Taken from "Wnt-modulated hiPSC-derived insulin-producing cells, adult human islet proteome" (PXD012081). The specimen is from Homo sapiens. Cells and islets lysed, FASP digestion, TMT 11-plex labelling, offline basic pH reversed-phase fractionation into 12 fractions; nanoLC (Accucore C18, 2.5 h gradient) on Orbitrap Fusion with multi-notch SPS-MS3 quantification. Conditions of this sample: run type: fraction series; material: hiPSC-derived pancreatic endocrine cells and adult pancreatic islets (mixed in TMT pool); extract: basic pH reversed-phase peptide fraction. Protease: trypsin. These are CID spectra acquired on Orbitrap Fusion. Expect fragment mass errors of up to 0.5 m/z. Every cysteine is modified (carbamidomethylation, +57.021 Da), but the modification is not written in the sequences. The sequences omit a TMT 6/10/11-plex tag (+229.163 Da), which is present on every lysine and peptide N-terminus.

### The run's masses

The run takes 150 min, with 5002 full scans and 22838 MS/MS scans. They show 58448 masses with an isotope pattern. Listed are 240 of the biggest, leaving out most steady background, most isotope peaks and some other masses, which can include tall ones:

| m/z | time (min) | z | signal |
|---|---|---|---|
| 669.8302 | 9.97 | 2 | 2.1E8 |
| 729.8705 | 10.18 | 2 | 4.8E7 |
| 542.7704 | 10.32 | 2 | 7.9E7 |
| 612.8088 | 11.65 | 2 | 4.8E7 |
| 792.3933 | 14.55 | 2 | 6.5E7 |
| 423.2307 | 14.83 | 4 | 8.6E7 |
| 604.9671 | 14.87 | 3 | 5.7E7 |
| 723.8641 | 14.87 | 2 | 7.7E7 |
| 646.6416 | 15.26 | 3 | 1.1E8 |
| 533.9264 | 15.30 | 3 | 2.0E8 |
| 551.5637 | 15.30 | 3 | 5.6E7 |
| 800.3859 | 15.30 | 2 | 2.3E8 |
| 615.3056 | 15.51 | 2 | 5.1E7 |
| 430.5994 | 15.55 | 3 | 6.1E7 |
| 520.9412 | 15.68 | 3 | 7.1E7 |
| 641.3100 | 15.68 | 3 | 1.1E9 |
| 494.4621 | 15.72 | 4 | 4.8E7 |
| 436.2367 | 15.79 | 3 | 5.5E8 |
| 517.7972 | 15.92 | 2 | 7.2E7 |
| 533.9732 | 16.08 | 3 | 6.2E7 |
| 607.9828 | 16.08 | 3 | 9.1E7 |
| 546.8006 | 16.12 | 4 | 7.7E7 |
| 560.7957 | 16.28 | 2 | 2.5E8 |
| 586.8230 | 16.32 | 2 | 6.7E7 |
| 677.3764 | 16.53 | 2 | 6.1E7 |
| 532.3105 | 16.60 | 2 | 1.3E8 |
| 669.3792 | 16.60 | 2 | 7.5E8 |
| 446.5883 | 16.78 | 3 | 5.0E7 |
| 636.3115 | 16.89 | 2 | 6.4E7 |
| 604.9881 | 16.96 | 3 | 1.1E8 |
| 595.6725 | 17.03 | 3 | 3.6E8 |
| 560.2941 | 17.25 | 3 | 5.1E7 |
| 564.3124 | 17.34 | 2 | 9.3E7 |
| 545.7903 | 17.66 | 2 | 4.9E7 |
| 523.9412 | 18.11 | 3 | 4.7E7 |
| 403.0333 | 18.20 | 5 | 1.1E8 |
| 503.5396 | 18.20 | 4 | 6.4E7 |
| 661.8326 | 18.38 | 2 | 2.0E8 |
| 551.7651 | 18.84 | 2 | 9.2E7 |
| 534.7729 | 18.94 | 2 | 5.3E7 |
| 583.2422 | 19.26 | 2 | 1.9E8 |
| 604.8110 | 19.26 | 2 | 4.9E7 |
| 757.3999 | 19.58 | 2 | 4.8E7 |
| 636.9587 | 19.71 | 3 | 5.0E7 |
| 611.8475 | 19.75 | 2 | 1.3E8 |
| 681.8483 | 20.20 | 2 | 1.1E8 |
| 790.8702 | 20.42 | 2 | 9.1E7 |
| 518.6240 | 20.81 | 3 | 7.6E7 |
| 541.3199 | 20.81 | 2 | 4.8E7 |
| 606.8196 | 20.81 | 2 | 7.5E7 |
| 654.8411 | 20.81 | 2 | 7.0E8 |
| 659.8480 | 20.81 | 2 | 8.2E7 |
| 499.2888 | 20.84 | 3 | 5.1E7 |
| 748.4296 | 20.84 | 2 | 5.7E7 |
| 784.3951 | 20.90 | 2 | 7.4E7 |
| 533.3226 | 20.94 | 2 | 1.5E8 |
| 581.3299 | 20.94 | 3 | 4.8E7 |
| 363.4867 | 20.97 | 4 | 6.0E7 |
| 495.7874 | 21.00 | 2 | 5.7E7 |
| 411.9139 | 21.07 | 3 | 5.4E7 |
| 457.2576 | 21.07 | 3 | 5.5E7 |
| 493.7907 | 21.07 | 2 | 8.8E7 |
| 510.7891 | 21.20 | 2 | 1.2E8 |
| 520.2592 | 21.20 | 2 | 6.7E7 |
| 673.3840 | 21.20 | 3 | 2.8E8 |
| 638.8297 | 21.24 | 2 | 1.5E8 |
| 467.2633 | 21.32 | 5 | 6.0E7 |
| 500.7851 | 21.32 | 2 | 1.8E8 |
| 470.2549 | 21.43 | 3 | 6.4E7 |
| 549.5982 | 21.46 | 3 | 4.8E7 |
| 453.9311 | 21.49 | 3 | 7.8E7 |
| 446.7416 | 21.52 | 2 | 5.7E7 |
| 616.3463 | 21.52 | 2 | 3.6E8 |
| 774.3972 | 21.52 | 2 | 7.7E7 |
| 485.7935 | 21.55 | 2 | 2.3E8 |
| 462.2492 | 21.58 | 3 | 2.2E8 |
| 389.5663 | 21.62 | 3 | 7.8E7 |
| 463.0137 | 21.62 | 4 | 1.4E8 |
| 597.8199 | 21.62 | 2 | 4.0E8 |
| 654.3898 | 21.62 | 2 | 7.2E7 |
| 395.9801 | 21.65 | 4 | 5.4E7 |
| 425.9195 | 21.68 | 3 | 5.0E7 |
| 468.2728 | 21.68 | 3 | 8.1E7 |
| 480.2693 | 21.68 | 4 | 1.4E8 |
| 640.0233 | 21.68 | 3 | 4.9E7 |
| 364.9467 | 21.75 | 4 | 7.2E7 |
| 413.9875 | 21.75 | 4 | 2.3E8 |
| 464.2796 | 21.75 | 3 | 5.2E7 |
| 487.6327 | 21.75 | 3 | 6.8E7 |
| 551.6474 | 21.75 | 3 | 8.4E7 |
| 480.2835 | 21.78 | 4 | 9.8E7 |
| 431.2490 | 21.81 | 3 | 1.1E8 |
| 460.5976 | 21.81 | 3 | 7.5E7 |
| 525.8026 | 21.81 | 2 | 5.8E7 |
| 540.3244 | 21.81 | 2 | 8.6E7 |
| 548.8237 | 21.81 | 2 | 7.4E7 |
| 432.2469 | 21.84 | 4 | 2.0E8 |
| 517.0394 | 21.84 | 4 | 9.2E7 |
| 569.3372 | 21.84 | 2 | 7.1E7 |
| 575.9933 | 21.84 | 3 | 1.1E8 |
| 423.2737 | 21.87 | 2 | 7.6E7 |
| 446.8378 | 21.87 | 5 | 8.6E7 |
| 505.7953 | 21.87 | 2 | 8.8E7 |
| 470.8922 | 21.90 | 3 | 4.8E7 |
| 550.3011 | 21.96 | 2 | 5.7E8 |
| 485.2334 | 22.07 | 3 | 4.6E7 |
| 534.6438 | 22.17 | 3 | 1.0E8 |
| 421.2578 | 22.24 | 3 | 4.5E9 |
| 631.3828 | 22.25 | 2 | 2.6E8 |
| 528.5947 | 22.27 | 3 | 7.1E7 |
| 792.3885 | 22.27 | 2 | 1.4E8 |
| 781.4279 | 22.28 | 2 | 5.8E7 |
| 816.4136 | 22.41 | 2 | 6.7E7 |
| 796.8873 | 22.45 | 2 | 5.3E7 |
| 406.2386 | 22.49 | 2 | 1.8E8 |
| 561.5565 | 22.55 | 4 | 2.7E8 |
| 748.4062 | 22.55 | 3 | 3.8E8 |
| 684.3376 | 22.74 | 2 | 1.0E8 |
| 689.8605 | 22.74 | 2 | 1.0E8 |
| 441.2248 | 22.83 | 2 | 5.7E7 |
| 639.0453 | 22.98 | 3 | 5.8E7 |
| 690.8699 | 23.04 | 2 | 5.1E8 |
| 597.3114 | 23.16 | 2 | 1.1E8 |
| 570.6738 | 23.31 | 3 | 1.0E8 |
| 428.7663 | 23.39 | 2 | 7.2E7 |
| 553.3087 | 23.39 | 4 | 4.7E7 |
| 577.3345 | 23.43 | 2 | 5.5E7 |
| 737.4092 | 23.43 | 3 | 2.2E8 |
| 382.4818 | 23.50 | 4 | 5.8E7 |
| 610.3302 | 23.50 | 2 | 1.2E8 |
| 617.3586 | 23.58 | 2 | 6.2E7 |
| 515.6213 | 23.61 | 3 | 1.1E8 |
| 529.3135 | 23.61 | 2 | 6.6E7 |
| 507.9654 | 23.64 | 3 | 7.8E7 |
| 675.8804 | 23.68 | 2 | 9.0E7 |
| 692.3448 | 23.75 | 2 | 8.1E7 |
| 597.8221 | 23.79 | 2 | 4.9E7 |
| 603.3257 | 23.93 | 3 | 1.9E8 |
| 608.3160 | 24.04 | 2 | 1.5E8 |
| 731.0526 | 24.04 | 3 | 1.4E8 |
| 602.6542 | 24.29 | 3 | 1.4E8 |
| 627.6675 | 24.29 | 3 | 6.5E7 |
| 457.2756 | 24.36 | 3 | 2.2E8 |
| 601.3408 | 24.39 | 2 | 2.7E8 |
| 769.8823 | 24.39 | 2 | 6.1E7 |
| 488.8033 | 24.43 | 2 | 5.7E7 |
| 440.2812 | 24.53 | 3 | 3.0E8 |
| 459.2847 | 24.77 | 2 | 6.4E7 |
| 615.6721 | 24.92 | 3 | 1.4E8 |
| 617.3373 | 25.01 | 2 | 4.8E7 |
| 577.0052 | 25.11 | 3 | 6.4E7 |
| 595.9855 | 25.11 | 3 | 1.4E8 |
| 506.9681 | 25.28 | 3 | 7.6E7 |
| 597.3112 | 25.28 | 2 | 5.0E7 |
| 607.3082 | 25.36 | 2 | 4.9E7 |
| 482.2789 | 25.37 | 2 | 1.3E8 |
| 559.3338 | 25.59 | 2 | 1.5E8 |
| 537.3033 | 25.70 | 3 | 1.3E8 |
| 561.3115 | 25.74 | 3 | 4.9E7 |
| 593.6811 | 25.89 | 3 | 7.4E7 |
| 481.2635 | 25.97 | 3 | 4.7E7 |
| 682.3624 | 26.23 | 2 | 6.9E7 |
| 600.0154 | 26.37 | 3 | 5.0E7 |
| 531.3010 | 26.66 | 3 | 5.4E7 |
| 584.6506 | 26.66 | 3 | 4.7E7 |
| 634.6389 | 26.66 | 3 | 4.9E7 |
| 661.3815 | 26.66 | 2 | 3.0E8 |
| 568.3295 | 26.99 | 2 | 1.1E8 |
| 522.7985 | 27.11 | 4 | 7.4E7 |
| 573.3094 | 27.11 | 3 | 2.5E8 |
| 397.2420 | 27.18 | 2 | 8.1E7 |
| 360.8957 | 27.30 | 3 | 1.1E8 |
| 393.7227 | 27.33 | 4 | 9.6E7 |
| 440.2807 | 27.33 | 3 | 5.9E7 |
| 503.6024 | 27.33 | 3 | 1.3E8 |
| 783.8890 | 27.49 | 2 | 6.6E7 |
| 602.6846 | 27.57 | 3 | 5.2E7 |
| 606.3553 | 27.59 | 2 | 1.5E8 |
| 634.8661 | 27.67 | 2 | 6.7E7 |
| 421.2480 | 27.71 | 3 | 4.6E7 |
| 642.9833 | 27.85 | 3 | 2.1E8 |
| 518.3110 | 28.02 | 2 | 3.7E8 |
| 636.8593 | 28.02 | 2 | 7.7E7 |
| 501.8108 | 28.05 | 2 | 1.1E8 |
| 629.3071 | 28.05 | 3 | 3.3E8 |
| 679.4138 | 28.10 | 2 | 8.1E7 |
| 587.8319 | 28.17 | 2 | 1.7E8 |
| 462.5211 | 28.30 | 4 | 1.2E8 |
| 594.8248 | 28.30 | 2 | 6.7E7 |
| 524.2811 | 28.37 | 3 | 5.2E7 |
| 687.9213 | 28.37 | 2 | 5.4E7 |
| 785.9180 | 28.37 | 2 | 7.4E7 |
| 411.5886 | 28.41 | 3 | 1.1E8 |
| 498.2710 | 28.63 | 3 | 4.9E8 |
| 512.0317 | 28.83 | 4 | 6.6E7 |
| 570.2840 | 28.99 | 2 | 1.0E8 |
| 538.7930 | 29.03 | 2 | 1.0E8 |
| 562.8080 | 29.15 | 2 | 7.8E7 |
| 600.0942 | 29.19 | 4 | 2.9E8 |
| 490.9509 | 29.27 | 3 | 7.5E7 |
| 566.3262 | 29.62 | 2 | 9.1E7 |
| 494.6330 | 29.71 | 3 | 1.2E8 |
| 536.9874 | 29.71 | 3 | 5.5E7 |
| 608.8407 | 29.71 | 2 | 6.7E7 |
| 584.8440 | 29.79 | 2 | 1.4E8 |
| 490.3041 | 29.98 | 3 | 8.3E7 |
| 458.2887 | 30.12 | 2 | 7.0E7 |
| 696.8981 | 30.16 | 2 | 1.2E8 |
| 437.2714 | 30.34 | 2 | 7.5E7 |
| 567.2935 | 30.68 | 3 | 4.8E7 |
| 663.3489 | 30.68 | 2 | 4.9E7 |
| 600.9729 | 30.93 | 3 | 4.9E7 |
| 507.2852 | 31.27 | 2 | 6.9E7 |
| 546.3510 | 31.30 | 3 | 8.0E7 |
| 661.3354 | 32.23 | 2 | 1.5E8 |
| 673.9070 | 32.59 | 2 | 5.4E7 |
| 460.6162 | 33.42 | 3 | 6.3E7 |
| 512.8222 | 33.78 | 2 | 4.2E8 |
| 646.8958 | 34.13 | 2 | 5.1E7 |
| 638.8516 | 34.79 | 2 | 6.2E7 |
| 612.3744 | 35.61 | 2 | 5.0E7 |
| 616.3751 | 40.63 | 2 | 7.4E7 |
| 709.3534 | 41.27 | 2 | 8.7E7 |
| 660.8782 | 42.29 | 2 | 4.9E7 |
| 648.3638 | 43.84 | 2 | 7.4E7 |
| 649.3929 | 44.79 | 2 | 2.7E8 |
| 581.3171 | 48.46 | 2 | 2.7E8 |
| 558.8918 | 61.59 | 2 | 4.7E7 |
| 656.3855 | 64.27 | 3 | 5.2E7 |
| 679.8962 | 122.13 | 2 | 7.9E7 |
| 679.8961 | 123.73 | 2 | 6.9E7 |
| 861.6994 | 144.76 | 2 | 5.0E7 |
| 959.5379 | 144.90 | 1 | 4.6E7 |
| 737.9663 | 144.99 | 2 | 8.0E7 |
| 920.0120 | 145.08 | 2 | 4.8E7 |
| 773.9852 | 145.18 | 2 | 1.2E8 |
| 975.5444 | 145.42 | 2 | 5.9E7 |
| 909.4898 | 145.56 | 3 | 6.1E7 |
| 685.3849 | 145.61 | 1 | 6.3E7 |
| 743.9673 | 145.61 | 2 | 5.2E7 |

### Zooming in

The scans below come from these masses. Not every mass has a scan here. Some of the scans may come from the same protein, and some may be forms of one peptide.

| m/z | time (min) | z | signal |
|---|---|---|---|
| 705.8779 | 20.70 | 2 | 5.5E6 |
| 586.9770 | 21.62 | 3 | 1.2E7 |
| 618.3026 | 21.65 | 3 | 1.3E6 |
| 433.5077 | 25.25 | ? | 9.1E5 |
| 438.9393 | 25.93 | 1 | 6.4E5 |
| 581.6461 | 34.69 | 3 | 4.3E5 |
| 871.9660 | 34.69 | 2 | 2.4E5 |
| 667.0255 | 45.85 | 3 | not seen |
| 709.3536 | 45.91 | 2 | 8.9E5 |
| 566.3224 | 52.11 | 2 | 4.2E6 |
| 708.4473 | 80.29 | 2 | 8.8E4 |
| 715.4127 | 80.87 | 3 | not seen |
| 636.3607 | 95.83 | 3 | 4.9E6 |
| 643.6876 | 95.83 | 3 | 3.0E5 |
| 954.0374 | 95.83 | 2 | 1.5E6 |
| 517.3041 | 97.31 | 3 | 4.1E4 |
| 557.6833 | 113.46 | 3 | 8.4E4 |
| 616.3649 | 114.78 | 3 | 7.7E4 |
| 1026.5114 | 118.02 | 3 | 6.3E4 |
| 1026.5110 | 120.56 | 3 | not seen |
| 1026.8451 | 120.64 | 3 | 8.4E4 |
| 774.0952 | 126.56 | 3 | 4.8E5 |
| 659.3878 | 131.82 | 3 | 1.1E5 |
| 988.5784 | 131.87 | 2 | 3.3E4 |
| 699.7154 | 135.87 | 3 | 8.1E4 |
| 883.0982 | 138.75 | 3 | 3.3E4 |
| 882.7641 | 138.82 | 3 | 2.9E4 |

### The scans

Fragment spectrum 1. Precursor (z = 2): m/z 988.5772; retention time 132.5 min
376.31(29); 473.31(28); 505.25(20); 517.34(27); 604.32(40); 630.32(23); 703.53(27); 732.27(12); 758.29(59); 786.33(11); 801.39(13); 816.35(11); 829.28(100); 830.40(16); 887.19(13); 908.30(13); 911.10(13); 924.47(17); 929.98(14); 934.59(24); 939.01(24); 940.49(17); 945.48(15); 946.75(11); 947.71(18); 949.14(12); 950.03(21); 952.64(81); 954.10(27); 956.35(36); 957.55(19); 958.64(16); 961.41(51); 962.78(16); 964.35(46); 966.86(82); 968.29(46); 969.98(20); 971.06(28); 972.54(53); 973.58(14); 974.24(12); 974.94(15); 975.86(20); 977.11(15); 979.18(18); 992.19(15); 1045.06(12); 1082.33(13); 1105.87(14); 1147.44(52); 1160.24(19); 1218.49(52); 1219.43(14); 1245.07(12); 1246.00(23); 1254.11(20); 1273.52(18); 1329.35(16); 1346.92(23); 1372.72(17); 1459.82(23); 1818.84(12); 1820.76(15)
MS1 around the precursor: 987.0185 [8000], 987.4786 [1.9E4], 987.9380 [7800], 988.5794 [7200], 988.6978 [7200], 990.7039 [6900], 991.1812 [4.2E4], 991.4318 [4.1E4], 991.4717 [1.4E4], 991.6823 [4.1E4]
Ion assignments:
376.31 y_1
505.25 y_2
604.32 y_3
703.53 y_4
816.35 y_5
1147.44 y_8
1218.49 y_9
1346.92 y_10
1459.82 y_11
517.34 b_3
630.32 b_4
758.29 b_5
829.28 b_6
1273.52 b_10
1372.72 b_11
801.39 a_6
830.40 b_6 iso1
1219.43 y_9 iso1
Suggested sequence: SAELQAYPALVVEK
Posterior probability: 99%
Alternatives: -
Source protein: DNA-dependent protein kinase catalytic subunit (PRKDC, P78527)

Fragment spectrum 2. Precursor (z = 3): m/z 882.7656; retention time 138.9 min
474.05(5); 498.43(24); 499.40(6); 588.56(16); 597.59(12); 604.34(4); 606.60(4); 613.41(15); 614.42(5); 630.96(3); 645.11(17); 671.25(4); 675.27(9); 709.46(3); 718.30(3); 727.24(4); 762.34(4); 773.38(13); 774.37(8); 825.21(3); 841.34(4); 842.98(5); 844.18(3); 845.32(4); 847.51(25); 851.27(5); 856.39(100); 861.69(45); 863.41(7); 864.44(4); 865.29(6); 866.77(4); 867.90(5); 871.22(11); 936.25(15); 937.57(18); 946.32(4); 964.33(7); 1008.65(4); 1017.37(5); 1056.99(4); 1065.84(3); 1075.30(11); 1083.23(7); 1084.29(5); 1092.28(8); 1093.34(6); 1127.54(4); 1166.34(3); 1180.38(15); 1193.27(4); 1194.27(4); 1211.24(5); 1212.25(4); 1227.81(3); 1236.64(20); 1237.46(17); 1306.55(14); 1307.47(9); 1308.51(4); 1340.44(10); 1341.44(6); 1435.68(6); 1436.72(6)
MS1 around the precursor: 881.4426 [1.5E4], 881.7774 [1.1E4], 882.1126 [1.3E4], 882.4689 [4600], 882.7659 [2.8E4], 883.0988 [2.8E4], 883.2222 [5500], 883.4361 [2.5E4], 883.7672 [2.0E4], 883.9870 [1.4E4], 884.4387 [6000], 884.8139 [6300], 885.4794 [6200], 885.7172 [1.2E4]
Ion assignments:
498.43 y_4
613.41 y_5
936.25 y_7
1083.23 y_8
1340.44 y_10
727.24 y_11++
604.34 b_3
675.27 b_4
762.34 b_5
863.41 b_6
964.33 b_7
1306.55 b_10
1435.68 b_11
856.39 b_13++
937.57 b_14++
1017.37 b_15++
1180.38 b_18++
1236.64 b_19++
845.32 b_6-H2O
946.32 b_7-H2O
645.11 b_10-H2O++ or b_10-NH3++
773.38 y_6 or b_12-H2O++
1075.30 b_16++ or b_8-NH3
499.40 y_4 iso1
614.42 y_5 iso1
864.44 b_6 iso1
1084.29 y_8 iso1
1307.47 b_10 iso1
1341.44 y_10 iso1
Suggested sequence: TCIASTTQTIEQM[Oxidation]YCDPLLR
Posterior probability: 99%
Alternatives: -
Source protein: Ubiquitin carboxyl-terminal hydrolase 28 (USP28, Q96RU2)

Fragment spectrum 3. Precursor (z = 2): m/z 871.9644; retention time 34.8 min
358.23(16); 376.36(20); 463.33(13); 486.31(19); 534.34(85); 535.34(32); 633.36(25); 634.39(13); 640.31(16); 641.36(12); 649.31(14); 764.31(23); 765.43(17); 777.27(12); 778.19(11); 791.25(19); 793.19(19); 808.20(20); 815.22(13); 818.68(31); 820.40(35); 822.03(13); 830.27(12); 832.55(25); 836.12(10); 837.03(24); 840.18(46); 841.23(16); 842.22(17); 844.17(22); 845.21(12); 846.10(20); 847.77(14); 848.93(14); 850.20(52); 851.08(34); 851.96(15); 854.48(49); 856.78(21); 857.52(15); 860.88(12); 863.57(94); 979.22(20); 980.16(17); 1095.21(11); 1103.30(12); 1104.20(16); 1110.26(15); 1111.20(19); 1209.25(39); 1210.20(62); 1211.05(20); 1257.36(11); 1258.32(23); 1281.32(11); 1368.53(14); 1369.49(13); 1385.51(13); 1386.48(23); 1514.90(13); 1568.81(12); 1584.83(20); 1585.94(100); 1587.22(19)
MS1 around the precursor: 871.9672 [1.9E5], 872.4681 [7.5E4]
Ion assignments:
376.36 y_1
463.33 y_2
534.34 y_3
649.31 y_4
777.27 y_5
1385.51 y_10
358.23 b_1
486.31 b_2
633.36 b_3
764.31 b_4
535.34 y_3 iso1
634.39 b_3 iso1
Suggested sequence: QQFMTTQDASK
Posterior probability: 99%
Alternatives: -
Source protein: Secretagogin (SCGN, O76038)

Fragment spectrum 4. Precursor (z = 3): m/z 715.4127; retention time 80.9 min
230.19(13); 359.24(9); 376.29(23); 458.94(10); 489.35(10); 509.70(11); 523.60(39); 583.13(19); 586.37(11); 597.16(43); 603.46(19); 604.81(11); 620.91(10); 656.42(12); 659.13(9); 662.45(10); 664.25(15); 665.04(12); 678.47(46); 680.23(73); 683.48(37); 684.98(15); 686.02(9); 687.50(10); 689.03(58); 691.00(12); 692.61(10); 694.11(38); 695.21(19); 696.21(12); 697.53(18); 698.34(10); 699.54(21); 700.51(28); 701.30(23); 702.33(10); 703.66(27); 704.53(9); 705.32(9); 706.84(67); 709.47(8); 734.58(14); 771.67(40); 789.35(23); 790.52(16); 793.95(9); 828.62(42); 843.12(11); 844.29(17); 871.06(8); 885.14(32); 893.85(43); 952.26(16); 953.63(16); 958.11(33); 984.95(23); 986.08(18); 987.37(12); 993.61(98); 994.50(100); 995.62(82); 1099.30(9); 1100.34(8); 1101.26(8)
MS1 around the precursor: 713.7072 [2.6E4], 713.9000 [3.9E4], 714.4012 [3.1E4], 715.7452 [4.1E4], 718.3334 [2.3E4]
Ion assignments:
376.29 y_1
489.35 y_2
603.46 y_3
789.35 y_5
793.95 y_9++
843.12 y_10++
893.85 y_11++
359.24 b_1
458.94 b_4++
523.60 b_5++
597.16 b_6++
678.47 b_7++
706.84 b_8++
771.67 b_9++
828.62 b_10++
885.14 b_11++
586.37 y_3-NH3
709.47 p-H2O+++
Suggested sequence: ETVKEFYGENIK
Posterior probability: 99%
Alternatives: -
Source protein: Aldehyde dehydrogenase family 3 member A2 (ALDH3A2, P51648)

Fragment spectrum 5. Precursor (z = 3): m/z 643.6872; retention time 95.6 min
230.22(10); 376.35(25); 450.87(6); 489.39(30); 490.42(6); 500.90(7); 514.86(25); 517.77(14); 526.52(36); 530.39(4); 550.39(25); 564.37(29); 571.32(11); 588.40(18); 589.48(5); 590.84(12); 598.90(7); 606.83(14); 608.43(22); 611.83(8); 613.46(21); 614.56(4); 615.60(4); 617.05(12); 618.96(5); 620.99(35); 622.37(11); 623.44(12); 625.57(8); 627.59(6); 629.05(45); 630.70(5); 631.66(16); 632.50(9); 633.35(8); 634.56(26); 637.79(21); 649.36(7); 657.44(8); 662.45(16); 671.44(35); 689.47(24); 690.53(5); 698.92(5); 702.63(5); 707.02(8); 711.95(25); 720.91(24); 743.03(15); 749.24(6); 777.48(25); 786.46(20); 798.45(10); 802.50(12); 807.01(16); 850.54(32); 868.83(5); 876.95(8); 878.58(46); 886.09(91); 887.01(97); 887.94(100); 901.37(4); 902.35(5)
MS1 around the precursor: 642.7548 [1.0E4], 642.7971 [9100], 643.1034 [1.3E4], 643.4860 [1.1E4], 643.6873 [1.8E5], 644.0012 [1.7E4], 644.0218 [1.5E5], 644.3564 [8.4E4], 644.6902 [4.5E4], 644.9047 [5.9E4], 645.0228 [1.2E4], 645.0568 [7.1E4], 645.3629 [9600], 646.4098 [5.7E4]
Ion assignments:
376.35 y_1
489.39 y_2
588.40 y_3
689.47 y_4
802.50 y_5
590.84 y_8++
634.56 y_9++
743.03 y_11++
807.01 y_12++
749.24 b_5
450.87 b_6++
514.86 b_7++
564.37 b_8++
620.99 b_9++
671.44 b_10++
720.91 b_11++
777.48 b_12++
571.32 y_3-NH3
611.83 b_9-H2O++
711.95 b_11-H2O++
662.45 b_4 or b_10-H2O++
637.79 p-H2O+++
490.42 y_2 iso1
589.48 y_3 iso1
690.53 y_4 iso1
Suggested sequence: SQGCSEQVLTVLK, carrying a sodium ion in place of a proton (+21.982 Da) at an undetermined site
Posterior probability: 90%
Alternatives: -
Source protein: DNA-dependent protein kinase catalytic subunit (PRKDC, P78527)

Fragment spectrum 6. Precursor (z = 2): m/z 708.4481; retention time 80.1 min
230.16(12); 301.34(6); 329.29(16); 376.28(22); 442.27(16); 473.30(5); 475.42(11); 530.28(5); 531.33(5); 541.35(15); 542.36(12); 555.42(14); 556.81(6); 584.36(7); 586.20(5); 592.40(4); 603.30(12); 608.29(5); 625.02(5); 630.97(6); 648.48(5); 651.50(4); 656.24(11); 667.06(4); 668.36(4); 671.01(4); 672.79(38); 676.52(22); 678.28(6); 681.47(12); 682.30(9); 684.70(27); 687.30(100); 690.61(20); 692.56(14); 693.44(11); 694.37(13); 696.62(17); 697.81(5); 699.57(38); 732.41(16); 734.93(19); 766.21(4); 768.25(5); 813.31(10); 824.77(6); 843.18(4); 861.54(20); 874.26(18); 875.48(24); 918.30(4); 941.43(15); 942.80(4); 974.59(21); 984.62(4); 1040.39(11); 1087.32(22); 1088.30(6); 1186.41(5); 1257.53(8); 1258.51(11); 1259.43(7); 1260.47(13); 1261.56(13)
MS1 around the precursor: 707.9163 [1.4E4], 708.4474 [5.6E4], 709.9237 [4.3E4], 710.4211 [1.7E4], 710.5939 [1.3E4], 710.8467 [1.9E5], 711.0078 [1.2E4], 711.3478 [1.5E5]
Ion assignments:
376.28 y_1
475.42 y_2
603.30 y_3
732.41 y_4
861.54 y_5
974.59 y_6
329.29 b_1
442.27 b_2
555.42 b_3
941.43 b_6
301.34 a_1
699.57 p-H2O++
Suggested sequence: VLLEEQVK
Posterior probability: 99%
Alternatives: -
Source protein: tRNA N(3)-cytidine methyltransferase METTL8, mitochondrial (METTL8, Q9H825)

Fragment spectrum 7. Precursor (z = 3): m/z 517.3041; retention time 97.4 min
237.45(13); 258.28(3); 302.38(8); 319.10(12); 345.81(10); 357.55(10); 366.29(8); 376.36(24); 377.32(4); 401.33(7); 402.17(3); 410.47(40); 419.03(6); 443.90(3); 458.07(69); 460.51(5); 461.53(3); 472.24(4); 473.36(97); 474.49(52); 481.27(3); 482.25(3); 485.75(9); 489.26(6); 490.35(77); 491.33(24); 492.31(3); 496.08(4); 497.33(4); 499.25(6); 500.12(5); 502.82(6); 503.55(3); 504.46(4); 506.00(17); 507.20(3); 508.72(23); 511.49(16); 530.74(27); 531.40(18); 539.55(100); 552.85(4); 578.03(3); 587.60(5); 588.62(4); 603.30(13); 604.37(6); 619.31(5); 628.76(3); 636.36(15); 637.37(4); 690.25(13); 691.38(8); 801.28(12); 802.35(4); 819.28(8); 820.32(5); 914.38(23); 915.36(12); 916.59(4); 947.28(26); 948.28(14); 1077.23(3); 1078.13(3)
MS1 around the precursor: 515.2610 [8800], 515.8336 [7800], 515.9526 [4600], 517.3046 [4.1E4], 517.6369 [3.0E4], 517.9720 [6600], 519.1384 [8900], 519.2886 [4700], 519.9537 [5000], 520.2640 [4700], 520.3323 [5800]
Ion assignments:
376.36 y_1
490.35 y_2
603.30 y_3
302.38 y_3++
366.29 y_4++
539.55 y_7++
619.31 b_3
690.25 b_4
345.81 b_4++
819.28 b_5
410.47 b_5++
947.28 b_6
914.38 y_6-NH3
801.28 b_5-H2O
530.74 b_7++ or y_7-H2O++
511.49 p-H2O+++
377.32 y_1 iso1
491.33 y_2 iso1
802.35 b_5-H2O iso1
820.32 b_5 iso1
915.36 y_6-NH3 iso1
948.28 b_6 iso1
Suggested sequence: IEFAEQINK
Posterior probability: 99%
Alternatives: -
Source protein: Pinin (PNN, Q9H307)

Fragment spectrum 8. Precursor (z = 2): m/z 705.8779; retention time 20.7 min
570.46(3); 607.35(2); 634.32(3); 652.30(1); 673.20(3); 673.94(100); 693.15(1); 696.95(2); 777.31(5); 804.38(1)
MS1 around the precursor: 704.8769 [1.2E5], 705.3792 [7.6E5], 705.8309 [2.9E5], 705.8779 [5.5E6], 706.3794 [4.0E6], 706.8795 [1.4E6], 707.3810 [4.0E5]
Ion assignments:
607.35 y_3
777.31 y_5
634.32 b_4
804.38 b_6
Suggested sequence: AAM[Oxidation]DAVCAK
Posterior probability: 90%
Alternatives: -
Source protein: N-alpha-acetyltransferase 40 (NAA40, Q86UY6)

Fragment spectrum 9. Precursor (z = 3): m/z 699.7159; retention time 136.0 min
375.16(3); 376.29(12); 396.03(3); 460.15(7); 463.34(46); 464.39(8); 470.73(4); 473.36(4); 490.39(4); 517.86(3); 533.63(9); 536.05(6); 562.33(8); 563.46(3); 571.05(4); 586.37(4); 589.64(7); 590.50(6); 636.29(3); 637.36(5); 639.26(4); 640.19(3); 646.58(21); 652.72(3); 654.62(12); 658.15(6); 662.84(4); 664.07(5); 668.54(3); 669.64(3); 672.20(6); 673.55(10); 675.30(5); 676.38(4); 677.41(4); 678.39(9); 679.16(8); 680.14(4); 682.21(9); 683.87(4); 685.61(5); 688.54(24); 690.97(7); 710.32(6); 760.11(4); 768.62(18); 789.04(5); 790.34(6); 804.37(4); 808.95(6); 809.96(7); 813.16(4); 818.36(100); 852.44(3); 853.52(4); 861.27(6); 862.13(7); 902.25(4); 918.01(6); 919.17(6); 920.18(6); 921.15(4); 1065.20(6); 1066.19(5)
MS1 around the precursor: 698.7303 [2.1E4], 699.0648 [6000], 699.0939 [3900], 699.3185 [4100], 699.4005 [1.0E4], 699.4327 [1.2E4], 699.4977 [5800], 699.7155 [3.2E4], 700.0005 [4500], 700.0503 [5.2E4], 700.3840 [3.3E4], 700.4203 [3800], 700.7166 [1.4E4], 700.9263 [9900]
Ion assignments:
376.29 y_1
463.34 y_2
562.33 y_3
790.34 y_5
533.63 b_7++
654.62 b_9++
768.62 b_11++
818.36 b_12++
464.39 y_2 iso1
563.46 y_3 iso1
Suggested sequence: ELEM[Oxidation]IGFIENNVSK
Posterior probability: 99%
Alternatives: -
Source protein: Pachytene checkpoint protein 2 homolog (TRIP13, Q15645)

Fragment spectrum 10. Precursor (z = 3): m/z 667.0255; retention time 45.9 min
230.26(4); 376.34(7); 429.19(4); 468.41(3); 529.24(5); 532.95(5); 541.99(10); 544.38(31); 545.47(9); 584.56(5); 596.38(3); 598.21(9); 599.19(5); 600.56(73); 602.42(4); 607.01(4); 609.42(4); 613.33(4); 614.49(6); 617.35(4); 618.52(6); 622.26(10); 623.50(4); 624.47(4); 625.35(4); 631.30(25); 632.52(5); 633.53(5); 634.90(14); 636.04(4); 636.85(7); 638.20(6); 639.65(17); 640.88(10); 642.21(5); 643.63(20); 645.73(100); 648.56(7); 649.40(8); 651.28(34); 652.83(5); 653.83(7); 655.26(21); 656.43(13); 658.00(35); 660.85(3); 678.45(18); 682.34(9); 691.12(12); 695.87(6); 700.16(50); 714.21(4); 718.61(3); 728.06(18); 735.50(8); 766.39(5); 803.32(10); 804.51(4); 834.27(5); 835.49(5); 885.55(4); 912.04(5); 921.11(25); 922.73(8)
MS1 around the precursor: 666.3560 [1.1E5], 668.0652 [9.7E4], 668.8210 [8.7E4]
Ion assignments:
376.34 y_1
544.38 y_3
643.63 y_4
651.28 y_9++
700.16 y_10++
600.56 b_4
468.41 b_7++
541.99 b_8++
598.21 b_9++
678.45 b_10++
728.06 b_11++
691.12 y_10-H2O++
803.32 y_5 or b_13-H2O++
545.47 y_3 iso1
Suggested sequence: GSPEPHTM[Oxidation]ICVPAK with an M+1 precursor
Posterior probability: 99%
Alternatives: -
Source protein: Ribonucleases P/MRP protein subunit POP1 (POP1, Q99575)

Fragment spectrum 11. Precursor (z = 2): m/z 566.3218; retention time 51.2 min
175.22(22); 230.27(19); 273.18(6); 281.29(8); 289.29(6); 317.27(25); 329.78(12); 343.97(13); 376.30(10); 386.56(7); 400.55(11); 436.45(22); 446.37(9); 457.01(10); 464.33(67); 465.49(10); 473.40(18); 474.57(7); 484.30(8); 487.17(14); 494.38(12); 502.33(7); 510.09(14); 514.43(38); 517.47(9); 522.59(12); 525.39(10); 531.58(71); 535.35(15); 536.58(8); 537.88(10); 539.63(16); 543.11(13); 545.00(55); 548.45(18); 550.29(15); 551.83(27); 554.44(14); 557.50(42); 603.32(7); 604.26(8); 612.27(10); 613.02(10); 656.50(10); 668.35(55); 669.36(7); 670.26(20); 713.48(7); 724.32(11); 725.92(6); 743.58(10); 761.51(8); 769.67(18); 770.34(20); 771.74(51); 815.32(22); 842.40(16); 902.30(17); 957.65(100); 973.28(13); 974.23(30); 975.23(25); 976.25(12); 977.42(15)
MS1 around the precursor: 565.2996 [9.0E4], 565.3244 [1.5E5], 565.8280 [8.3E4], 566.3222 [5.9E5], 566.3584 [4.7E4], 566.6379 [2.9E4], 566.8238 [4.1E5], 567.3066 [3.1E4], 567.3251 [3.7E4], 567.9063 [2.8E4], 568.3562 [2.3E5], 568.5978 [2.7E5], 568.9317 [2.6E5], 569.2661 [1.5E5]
Ion assignments:
175.22 y_1
668.35 y_6
815.32 y_7
317.27 b_1
464.33 b_2
771.74 b_5
842.40 b_6
957.65 b_7
273.18 y_2-NH3
446.37 b_2-H2O
289.29 a_1
436.45 a_2
557.50 p-H2O++
465.49 b_2 iso1
669.36 y_6 iso1
Suggested sequence: SFPPLADR
Posterior probability: 98%
Alternatives: -
Source protein: DNA-dependent protein kinase catalytic subunit (PRKDC, P78527)

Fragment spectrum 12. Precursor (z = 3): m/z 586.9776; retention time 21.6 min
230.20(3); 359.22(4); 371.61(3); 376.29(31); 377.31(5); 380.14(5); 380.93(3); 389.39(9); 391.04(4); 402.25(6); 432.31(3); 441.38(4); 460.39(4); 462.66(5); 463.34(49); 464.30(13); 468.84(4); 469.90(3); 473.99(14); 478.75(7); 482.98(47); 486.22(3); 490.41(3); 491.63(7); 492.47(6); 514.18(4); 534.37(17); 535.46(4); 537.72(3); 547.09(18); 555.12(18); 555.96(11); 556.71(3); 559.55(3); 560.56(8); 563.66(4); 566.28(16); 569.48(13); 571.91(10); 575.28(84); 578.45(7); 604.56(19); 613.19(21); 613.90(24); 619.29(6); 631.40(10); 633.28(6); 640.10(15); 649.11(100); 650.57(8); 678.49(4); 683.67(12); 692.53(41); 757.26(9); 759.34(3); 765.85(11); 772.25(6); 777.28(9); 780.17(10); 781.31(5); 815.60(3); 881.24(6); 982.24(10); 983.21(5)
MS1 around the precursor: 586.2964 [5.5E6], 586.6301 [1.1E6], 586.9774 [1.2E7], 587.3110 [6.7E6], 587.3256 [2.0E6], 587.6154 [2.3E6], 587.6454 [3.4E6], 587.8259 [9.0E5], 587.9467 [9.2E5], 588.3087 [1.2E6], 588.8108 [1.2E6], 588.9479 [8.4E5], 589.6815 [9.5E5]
Compared with scan 3, this peptide measures about 16.00 Da heavier. The peaks in common include that scan's b_2, b_3, y_1, y_2, y_3, y_4 and y_5. Shifted by that mass: that scan's b_4 to 780.17.
Ion assignments:
376.29 y_1
463.34 y_2
534.37 y_3
649.11 y_4
777.28 y_5
389.39 y_5++
490.41 y_7++
563.66 y_8++
486.22 b_2
633.28 b_3
780.17 b_4
881.24 b_5
982.24 b_6
491.63 b_6++
613.19 b_8++
692.53 b_10++
482.98 b_6-H2O++
377.31 y_1 iso1
464.30 y_2 iso1
535.46 y_3 iso1
781.31 b_4 iso1
983.21 b_6 iso1
Suggested sequence: QQFM[Oxidation]TTQDASK
Posterior probability: 99%
Alternatives: -
Source protein: Secretagogin (SCGN, O76038)

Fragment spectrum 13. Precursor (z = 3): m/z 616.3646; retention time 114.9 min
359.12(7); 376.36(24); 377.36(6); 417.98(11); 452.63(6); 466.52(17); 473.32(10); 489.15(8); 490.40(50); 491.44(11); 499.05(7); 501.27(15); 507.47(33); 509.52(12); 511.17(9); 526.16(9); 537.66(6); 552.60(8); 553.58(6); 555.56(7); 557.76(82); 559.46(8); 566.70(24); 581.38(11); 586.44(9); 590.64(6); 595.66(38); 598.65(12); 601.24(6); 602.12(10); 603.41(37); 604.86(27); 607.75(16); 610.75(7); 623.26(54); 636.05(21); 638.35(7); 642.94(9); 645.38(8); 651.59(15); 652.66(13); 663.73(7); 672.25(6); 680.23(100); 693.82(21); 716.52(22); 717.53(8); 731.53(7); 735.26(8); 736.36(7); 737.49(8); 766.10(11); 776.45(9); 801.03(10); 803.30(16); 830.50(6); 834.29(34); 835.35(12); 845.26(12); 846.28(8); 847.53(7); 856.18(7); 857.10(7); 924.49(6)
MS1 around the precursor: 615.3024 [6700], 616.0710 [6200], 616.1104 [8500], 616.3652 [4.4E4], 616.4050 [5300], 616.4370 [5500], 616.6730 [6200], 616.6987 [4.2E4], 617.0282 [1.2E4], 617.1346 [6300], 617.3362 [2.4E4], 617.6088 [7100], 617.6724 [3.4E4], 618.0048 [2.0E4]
Ion assignments:
376.36 y_1
490.40 y_2
603.41 y_3
716.52 y_4
507.47 y_7++
766.10 y_12++
501.27 b_3
735.26 b_5
834.29 b_6
417.98 b_6++
466.52 b_7++
566.70 b_9++
623.26 b_10++
586.44 y_3-NH3
473.32 a_3 or y_2-NH3
377.36 y_1 iso1
491.44 y_2 iso1
835.35 b_6 iso1
Suggested sequence: SPSSM[Oxidation]VPSILINK
Posterior probability: 99%
Alternatives: -
Source protein: Glutathione hydrolase 5 proenzyme (GGT5, P36269)

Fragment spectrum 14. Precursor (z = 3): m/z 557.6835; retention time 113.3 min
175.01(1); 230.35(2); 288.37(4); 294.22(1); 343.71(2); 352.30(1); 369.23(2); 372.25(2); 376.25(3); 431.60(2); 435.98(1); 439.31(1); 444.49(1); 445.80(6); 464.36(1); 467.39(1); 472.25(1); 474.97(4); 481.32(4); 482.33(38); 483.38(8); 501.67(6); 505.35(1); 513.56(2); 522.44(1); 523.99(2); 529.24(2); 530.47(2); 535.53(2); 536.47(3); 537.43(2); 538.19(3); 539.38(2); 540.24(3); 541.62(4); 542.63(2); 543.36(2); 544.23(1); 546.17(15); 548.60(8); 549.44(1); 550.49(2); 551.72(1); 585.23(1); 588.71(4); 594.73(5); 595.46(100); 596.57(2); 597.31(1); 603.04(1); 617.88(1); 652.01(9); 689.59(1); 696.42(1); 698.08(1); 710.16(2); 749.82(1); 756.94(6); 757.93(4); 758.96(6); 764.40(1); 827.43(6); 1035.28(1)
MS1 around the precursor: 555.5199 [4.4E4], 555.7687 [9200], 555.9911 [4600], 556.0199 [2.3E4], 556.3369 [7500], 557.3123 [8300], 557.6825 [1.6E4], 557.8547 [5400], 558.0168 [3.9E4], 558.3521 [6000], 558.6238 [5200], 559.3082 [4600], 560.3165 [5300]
Ion assignments:
369.23 y_3
482.33 y_4
343.71 b_2++
445.80 b_4++
481.32 b_5++
538.19 b_6++
595.46 b_7++
652.01 b_8++
483.38 y_4 iso1
Suggested sequence: KVGFALDLPPR
Posterior probability: 99%
Alternatives: -
Source protein: WW domain-binding protein 11 (WBP11, Q9Y2W2)

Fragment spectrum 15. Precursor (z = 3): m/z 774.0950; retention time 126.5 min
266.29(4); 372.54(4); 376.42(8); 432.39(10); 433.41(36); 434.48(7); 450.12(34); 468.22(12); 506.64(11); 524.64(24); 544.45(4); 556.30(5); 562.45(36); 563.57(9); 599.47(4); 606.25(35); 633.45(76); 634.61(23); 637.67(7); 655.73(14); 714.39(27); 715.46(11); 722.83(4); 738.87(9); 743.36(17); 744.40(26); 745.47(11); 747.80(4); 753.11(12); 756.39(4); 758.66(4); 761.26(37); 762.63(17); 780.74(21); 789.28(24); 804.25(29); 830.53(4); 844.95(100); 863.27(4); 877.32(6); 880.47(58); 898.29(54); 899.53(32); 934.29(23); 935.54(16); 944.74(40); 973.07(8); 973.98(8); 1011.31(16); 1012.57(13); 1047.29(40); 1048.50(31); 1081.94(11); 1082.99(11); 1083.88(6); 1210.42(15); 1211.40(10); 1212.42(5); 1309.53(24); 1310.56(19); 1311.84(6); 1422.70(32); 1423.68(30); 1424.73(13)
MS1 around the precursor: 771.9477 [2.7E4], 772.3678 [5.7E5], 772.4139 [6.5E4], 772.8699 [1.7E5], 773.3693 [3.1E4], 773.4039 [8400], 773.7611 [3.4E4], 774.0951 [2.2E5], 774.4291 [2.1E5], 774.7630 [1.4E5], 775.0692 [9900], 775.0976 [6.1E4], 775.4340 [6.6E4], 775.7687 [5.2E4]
Ion assignments:
433.41 y_2
562.45 y_3
633.45 y_4
761.26 y_5
898.29 y_6
450.12 y_6++
1011.31 y_7
556.30 y_8++
637.67 y_9++
722.83 y_11++
804.25 y_12++
599.47 b_3
714.39 b_4
877.32 b_5
934.29 b_6
1047.29 b_7
1210.42 b_8
606.25 b_8++
1309.53 b_9
655.73 b_9++
1422.70 b_10
780.74 b_11++
844.95 b_12++
944.74 b_14++
743.36 y_5-H2O
744.40 y_5-NH3
468.22 b_2-H2O
880.47 b_13++ or y_6-H2O
973.07 b_15++ or y_15-H2O++
434.48 y_2 iso1
563.57 y_3 iso1
634.61 y_4 iso1
715.46 b_4 iso1
745.47 y_5-NH3 iso1
1211.40 b_8 iso1
1310.56 b_9 iso1
1423.68 b_10 iso1
Suggested sequence: QQLDYGIYVIHQAEGK
Posterior probability: 99%
Alternatives: -
Source protein: Beta-1,4-galactosyltransferase 4 (B4GALT4, O60513)

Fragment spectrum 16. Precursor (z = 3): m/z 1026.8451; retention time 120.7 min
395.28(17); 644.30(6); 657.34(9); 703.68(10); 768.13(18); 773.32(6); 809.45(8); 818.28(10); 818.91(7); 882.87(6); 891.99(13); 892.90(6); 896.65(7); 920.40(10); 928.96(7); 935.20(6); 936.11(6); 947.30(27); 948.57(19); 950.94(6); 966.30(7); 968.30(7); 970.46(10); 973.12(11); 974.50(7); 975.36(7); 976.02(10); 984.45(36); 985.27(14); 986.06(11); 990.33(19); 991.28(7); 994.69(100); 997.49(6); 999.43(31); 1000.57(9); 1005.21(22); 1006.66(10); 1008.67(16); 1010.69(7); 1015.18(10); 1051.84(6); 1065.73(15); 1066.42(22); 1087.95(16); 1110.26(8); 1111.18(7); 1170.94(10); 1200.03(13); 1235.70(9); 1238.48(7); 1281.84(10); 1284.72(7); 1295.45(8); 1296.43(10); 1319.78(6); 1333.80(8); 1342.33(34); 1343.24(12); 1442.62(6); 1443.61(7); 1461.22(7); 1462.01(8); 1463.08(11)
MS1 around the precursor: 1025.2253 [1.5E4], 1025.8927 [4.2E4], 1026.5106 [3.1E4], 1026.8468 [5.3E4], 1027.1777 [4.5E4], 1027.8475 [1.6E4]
Ion assignments:
395.28 y_3
947.30 y_8
1238.48 y_10
1295.45 y_11
1442.62 y_12
950.94 y_16++
773.32 b_3
703.68 b_8++
768.13 b_9++
818.28 b_10++
891.99 b_11++
920.40 b_12++
984.45 b_13++
1066.42 b_14++
1170.94 b_16++
1284.72 b_18++
1342.33 b_19++
999.43 b_5-H2O
1000.57 b_5-H2O iso1
Suggested sequence: EGKPFCNNETFGQYPLQVN[Deamidated]GYR with an M+1 precursor
Posterior probability: 90%
Alternatives: -
Source protein: Ubiquitin carboxyl-terminal hydrolase 28 (USP28, Q96RU2)

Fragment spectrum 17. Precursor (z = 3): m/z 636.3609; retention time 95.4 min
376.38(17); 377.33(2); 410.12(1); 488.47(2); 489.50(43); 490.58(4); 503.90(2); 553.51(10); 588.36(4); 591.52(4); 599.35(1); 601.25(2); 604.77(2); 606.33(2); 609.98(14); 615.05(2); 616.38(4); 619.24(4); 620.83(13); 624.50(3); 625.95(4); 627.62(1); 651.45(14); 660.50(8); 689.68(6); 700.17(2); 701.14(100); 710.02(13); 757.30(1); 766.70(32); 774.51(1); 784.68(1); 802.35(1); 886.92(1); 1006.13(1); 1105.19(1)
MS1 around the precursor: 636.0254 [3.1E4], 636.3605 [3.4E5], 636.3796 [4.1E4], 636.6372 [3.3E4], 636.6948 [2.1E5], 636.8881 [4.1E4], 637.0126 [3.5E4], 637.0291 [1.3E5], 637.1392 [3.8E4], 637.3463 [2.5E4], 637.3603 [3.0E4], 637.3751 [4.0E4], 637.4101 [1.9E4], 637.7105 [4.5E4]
Against scan 5, this peptide measures about 21.98 Da lighter. Recurring here: scan 5's y_1, y_2, y_3 and y_4. Shifted by that mass, divided by the ion's charge: scan 5's b_7++ to 503.90, b_8++ to 553.51, b_9++ to 609.98, b_10++ to 660.50, b_11++ to 710.02.
Ion assignments:
376.38 y_1
489.50 y_2
588.36 y_3
689.68 y_4
503.90 b_7++
553.51 b_8++
609.98 b_9++
660.50 b_10++
710.02 b_11++
766.70 b_12++
651.45 b_10-H2O++
701.14 b_11-H2O++
377.33 y_1 iso1
490.58 y_2 iso1
Suggested sequence: SQGCSEQVLTVLK
Posterior probability: 99%
Alternatives: -
Source protein: DNA-dependent protein kinase catalytic subunit (PRKDC, P78527)

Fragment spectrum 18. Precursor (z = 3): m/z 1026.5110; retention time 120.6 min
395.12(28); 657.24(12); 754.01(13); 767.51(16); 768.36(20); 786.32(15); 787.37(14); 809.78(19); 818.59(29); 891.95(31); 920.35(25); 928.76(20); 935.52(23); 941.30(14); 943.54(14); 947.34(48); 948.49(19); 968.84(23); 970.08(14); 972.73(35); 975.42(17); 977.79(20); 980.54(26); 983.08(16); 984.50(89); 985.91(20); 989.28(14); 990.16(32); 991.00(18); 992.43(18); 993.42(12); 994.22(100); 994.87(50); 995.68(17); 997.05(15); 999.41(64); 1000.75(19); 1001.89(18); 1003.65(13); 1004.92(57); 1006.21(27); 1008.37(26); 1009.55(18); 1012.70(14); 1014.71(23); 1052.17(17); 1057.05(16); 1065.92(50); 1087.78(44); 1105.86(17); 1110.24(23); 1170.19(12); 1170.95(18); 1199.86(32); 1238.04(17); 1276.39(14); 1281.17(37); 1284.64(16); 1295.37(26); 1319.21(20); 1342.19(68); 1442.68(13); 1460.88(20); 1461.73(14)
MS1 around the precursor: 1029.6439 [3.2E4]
Ion assignments:
395.12 y_3
947.34 y_8
1110.24 y_9
1295.37 y_11
1442.68 y_12
818.59 b_10++
891.95 b_11++
920.35 b_12++
984.50 b_13++
1065.92 b_14++
1170.95 b_16++
1284.64 b_18++
1342.19 b_19++
999.41 b_5-H2O
975.42 b_13-H2O++
1057.05 b_14-H2O++
948.49 y_8 iso1
Suggested sequence: EGKPFCNNETFGQYPLQVN[Deamidated]GYR
Posterior probability: 90%
Alternatives: -
Source protein: Ubiquitin carboxyl-terminal hydrolase 28 (USP28, Q96RU2)

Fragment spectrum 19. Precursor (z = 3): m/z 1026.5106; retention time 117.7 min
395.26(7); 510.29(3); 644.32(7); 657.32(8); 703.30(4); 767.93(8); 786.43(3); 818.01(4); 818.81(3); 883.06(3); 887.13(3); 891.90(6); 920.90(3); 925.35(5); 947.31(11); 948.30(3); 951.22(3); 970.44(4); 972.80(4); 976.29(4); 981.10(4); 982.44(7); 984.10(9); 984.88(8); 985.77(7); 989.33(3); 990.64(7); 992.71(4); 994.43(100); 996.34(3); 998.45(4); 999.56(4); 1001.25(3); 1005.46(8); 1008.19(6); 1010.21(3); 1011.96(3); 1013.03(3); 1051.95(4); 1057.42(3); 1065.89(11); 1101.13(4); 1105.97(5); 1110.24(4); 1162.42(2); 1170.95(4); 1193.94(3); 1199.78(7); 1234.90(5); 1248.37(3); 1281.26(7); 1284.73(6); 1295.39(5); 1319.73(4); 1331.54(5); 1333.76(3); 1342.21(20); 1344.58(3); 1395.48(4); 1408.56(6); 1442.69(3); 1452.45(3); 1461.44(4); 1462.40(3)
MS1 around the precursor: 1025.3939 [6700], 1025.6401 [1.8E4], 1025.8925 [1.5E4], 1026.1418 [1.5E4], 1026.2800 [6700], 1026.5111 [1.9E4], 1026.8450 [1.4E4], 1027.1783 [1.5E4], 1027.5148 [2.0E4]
Same precursor as scan 18, but 3 min earlier. Recurring here: that scan's b_13++, b_14++, b_16++, b_18++, b_19++, y_8, y_11 and y_12.
Ion assignments:
947.31 y_8
1295.39 y_11
1442.69 y_12
1331.54 y_20++
891.90 b_11++
984.10 b_13++
1065.89 b_14++
1170.95 b_16++
1284.73 b_18++
1342.21 b_19++
948.30 y_8 iso1
Suggested sequence: EGKPFCNNETFGQYPLQVN[Deamidated]GYR
Posterior probability: 99%
Alternatives: -
Source protein: Ubiquitin carboxyl-terminal hydrolase 28 (USP28, Q96RU2)

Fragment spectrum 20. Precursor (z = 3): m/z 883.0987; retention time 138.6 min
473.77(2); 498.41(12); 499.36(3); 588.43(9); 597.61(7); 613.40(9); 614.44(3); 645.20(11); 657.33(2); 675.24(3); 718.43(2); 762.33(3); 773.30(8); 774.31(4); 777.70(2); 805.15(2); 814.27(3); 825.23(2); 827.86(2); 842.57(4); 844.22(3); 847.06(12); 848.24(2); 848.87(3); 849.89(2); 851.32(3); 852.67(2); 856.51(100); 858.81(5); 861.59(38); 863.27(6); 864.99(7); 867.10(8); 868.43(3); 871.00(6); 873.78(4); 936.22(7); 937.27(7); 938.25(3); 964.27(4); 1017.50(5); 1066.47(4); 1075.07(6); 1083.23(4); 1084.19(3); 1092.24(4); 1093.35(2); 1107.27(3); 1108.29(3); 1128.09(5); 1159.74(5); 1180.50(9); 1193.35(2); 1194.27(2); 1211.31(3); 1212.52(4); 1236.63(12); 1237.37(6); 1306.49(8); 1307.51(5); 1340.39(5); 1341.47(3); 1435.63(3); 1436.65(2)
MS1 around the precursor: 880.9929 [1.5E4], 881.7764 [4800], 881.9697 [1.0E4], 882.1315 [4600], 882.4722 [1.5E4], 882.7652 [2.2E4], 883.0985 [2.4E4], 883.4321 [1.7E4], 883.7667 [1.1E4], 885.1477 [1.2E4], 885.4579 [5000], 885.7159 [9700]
Ion assignments:
498.41 y_4
613.40 y_5
773.30 y_6
1083.23 y_8
1211.31 y_9
1340.39 y_10
777.70 y_12++
675.24 b_4
762.33 b_5
863.27 b_6
964.27 b_7
1306.49 b_10
1435.63 b_11
1017.50 b_15++
1180.50 b_18++
1236.63 b_19++
657.33 b_4-H2O
847.06 b_13-H2O++
645.20 b_10-H2O++ or b_10-NH3++
499.36 y_4 iso1
614.44 y_5 iso1
774.31 y_6 iso1
1084.19 y_8 iso1
1307.51 b_10 iso1
1341.47 y_10 iso1
1436.65 b_11 iso1
Suggested sequence: TCIASTTQTIEQM[Oxidation]YCDPLLR with an M+1 precursor
Posterior probability: 99%
Alternatives: -
Source protein: Ubiquitin carboxyl-terminal hydrolase 28 (USP28, Q96RU2)

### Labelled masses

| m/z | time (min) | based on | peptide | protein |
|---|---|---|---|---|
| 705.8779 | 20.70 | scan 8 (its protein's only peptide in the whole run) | AAM[Oxidation]DAVCAK | NAA40 (rests on one peptide) |
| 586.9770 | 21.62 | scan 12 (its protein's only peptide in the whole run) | QQFM[Oxidation]TTQDASK | SCGN (rests on one peptide) |
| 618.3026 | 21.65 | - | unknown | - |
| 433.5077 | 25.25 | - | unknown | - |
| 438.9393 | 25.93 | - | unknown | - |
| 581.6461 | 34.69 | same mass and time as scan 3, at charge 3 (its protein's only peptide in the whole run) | QQFMTTQDASK | SCGN (rests on one peptide) |
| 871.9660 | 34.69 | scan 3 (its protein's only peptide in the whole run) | QQFMTTQDASK | SCGN (rests on one peptide) |
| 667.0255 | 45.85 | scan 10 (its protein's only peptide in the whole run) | GSPEPHTM[Oxidation]ICVPAK with an M+1 precursor | POP1 (rests on one peptide) |
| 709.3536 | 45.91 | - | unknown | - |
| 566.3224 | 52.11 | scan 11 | SFPPLADR | PRKDC |
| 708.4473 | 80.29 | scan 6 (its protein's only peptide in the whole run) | VLLEEQVK | METTL8 (rests on one peptide) |
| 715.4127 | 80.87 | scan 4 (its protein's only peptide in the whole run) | ETVKEFYGENIK | ALDH3A2 (rests on one peptide) |
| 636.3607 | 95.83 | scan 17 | SQGCSEQVLTVLK | PRKDC |
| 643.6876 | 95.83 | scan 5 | SQGCSEQVLTVLK with a sodium ion in place of a proton (+21.982 Da) (unlocalised) | PRKDC |
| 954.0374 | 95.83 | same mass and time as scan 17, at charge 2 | SQGCSEQVLTVLK | PRKDC |
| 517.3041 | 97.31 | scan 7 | IEFAEQINK | PNN |
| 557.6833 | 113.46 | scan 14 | KVGFALDLPPR | WBP11 |
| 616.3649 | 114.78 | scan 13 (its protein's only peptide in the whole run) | SPSSM[Oxidation]VPSILINK | GGT5 (rests on one peptide) |
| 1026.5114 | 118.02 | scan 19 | EGKPFCNNETFGQYPLQVN[Deamidated]GYR | USP28 |
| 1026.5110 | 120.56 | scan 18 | EGKPFCNNETFGQYPLQVN[Deamidated]GYR | USP28 |
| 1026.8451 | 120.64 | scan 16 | EGKPFCNNETFGQYPLQVN[Deamidated]GYR with an M+1 precursor | USP28 |
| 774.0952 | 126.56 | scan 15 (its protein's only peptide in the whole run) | QQLDYGIYVIHQAEGK | B4GALT4 (rests on one peptide) |
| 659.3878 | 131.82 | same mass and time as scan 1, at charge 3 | SAELQAYPALVVEK | PRKDC |
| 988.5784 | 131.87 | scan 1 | SAELQAYPALVVEK | PRKDC |
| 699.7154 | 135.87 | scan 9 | ELEM[Oxidation]IGFIENNVSK | TRIP13 |
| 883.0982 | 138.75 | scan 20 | TCIASTTQTIEQM[Oxidation]YCDPLLR with an M+1 precursor | USP28 |
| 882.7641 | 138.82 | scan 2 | TCIASTTQTIEQM[Oxidation]YCDPLLR | USP28 |

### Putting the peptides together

- Scans 1, 5, 11 and 17: 3 peptides of DNA-dependent protein kinase catalytic subunit (PRKDC, P78527). These scans cover residues 2370-2377, 3290-3302 and 3436-3449 of its 4128 residues.
- Scans 2, 16, 18, 19 and 20: 2 peptides of Ubiquitin carboxyl-terminal hydrolase 28 (USP28, Q96RU2). These scans cover residues 303-324 and 561-580 of its 1077 residues.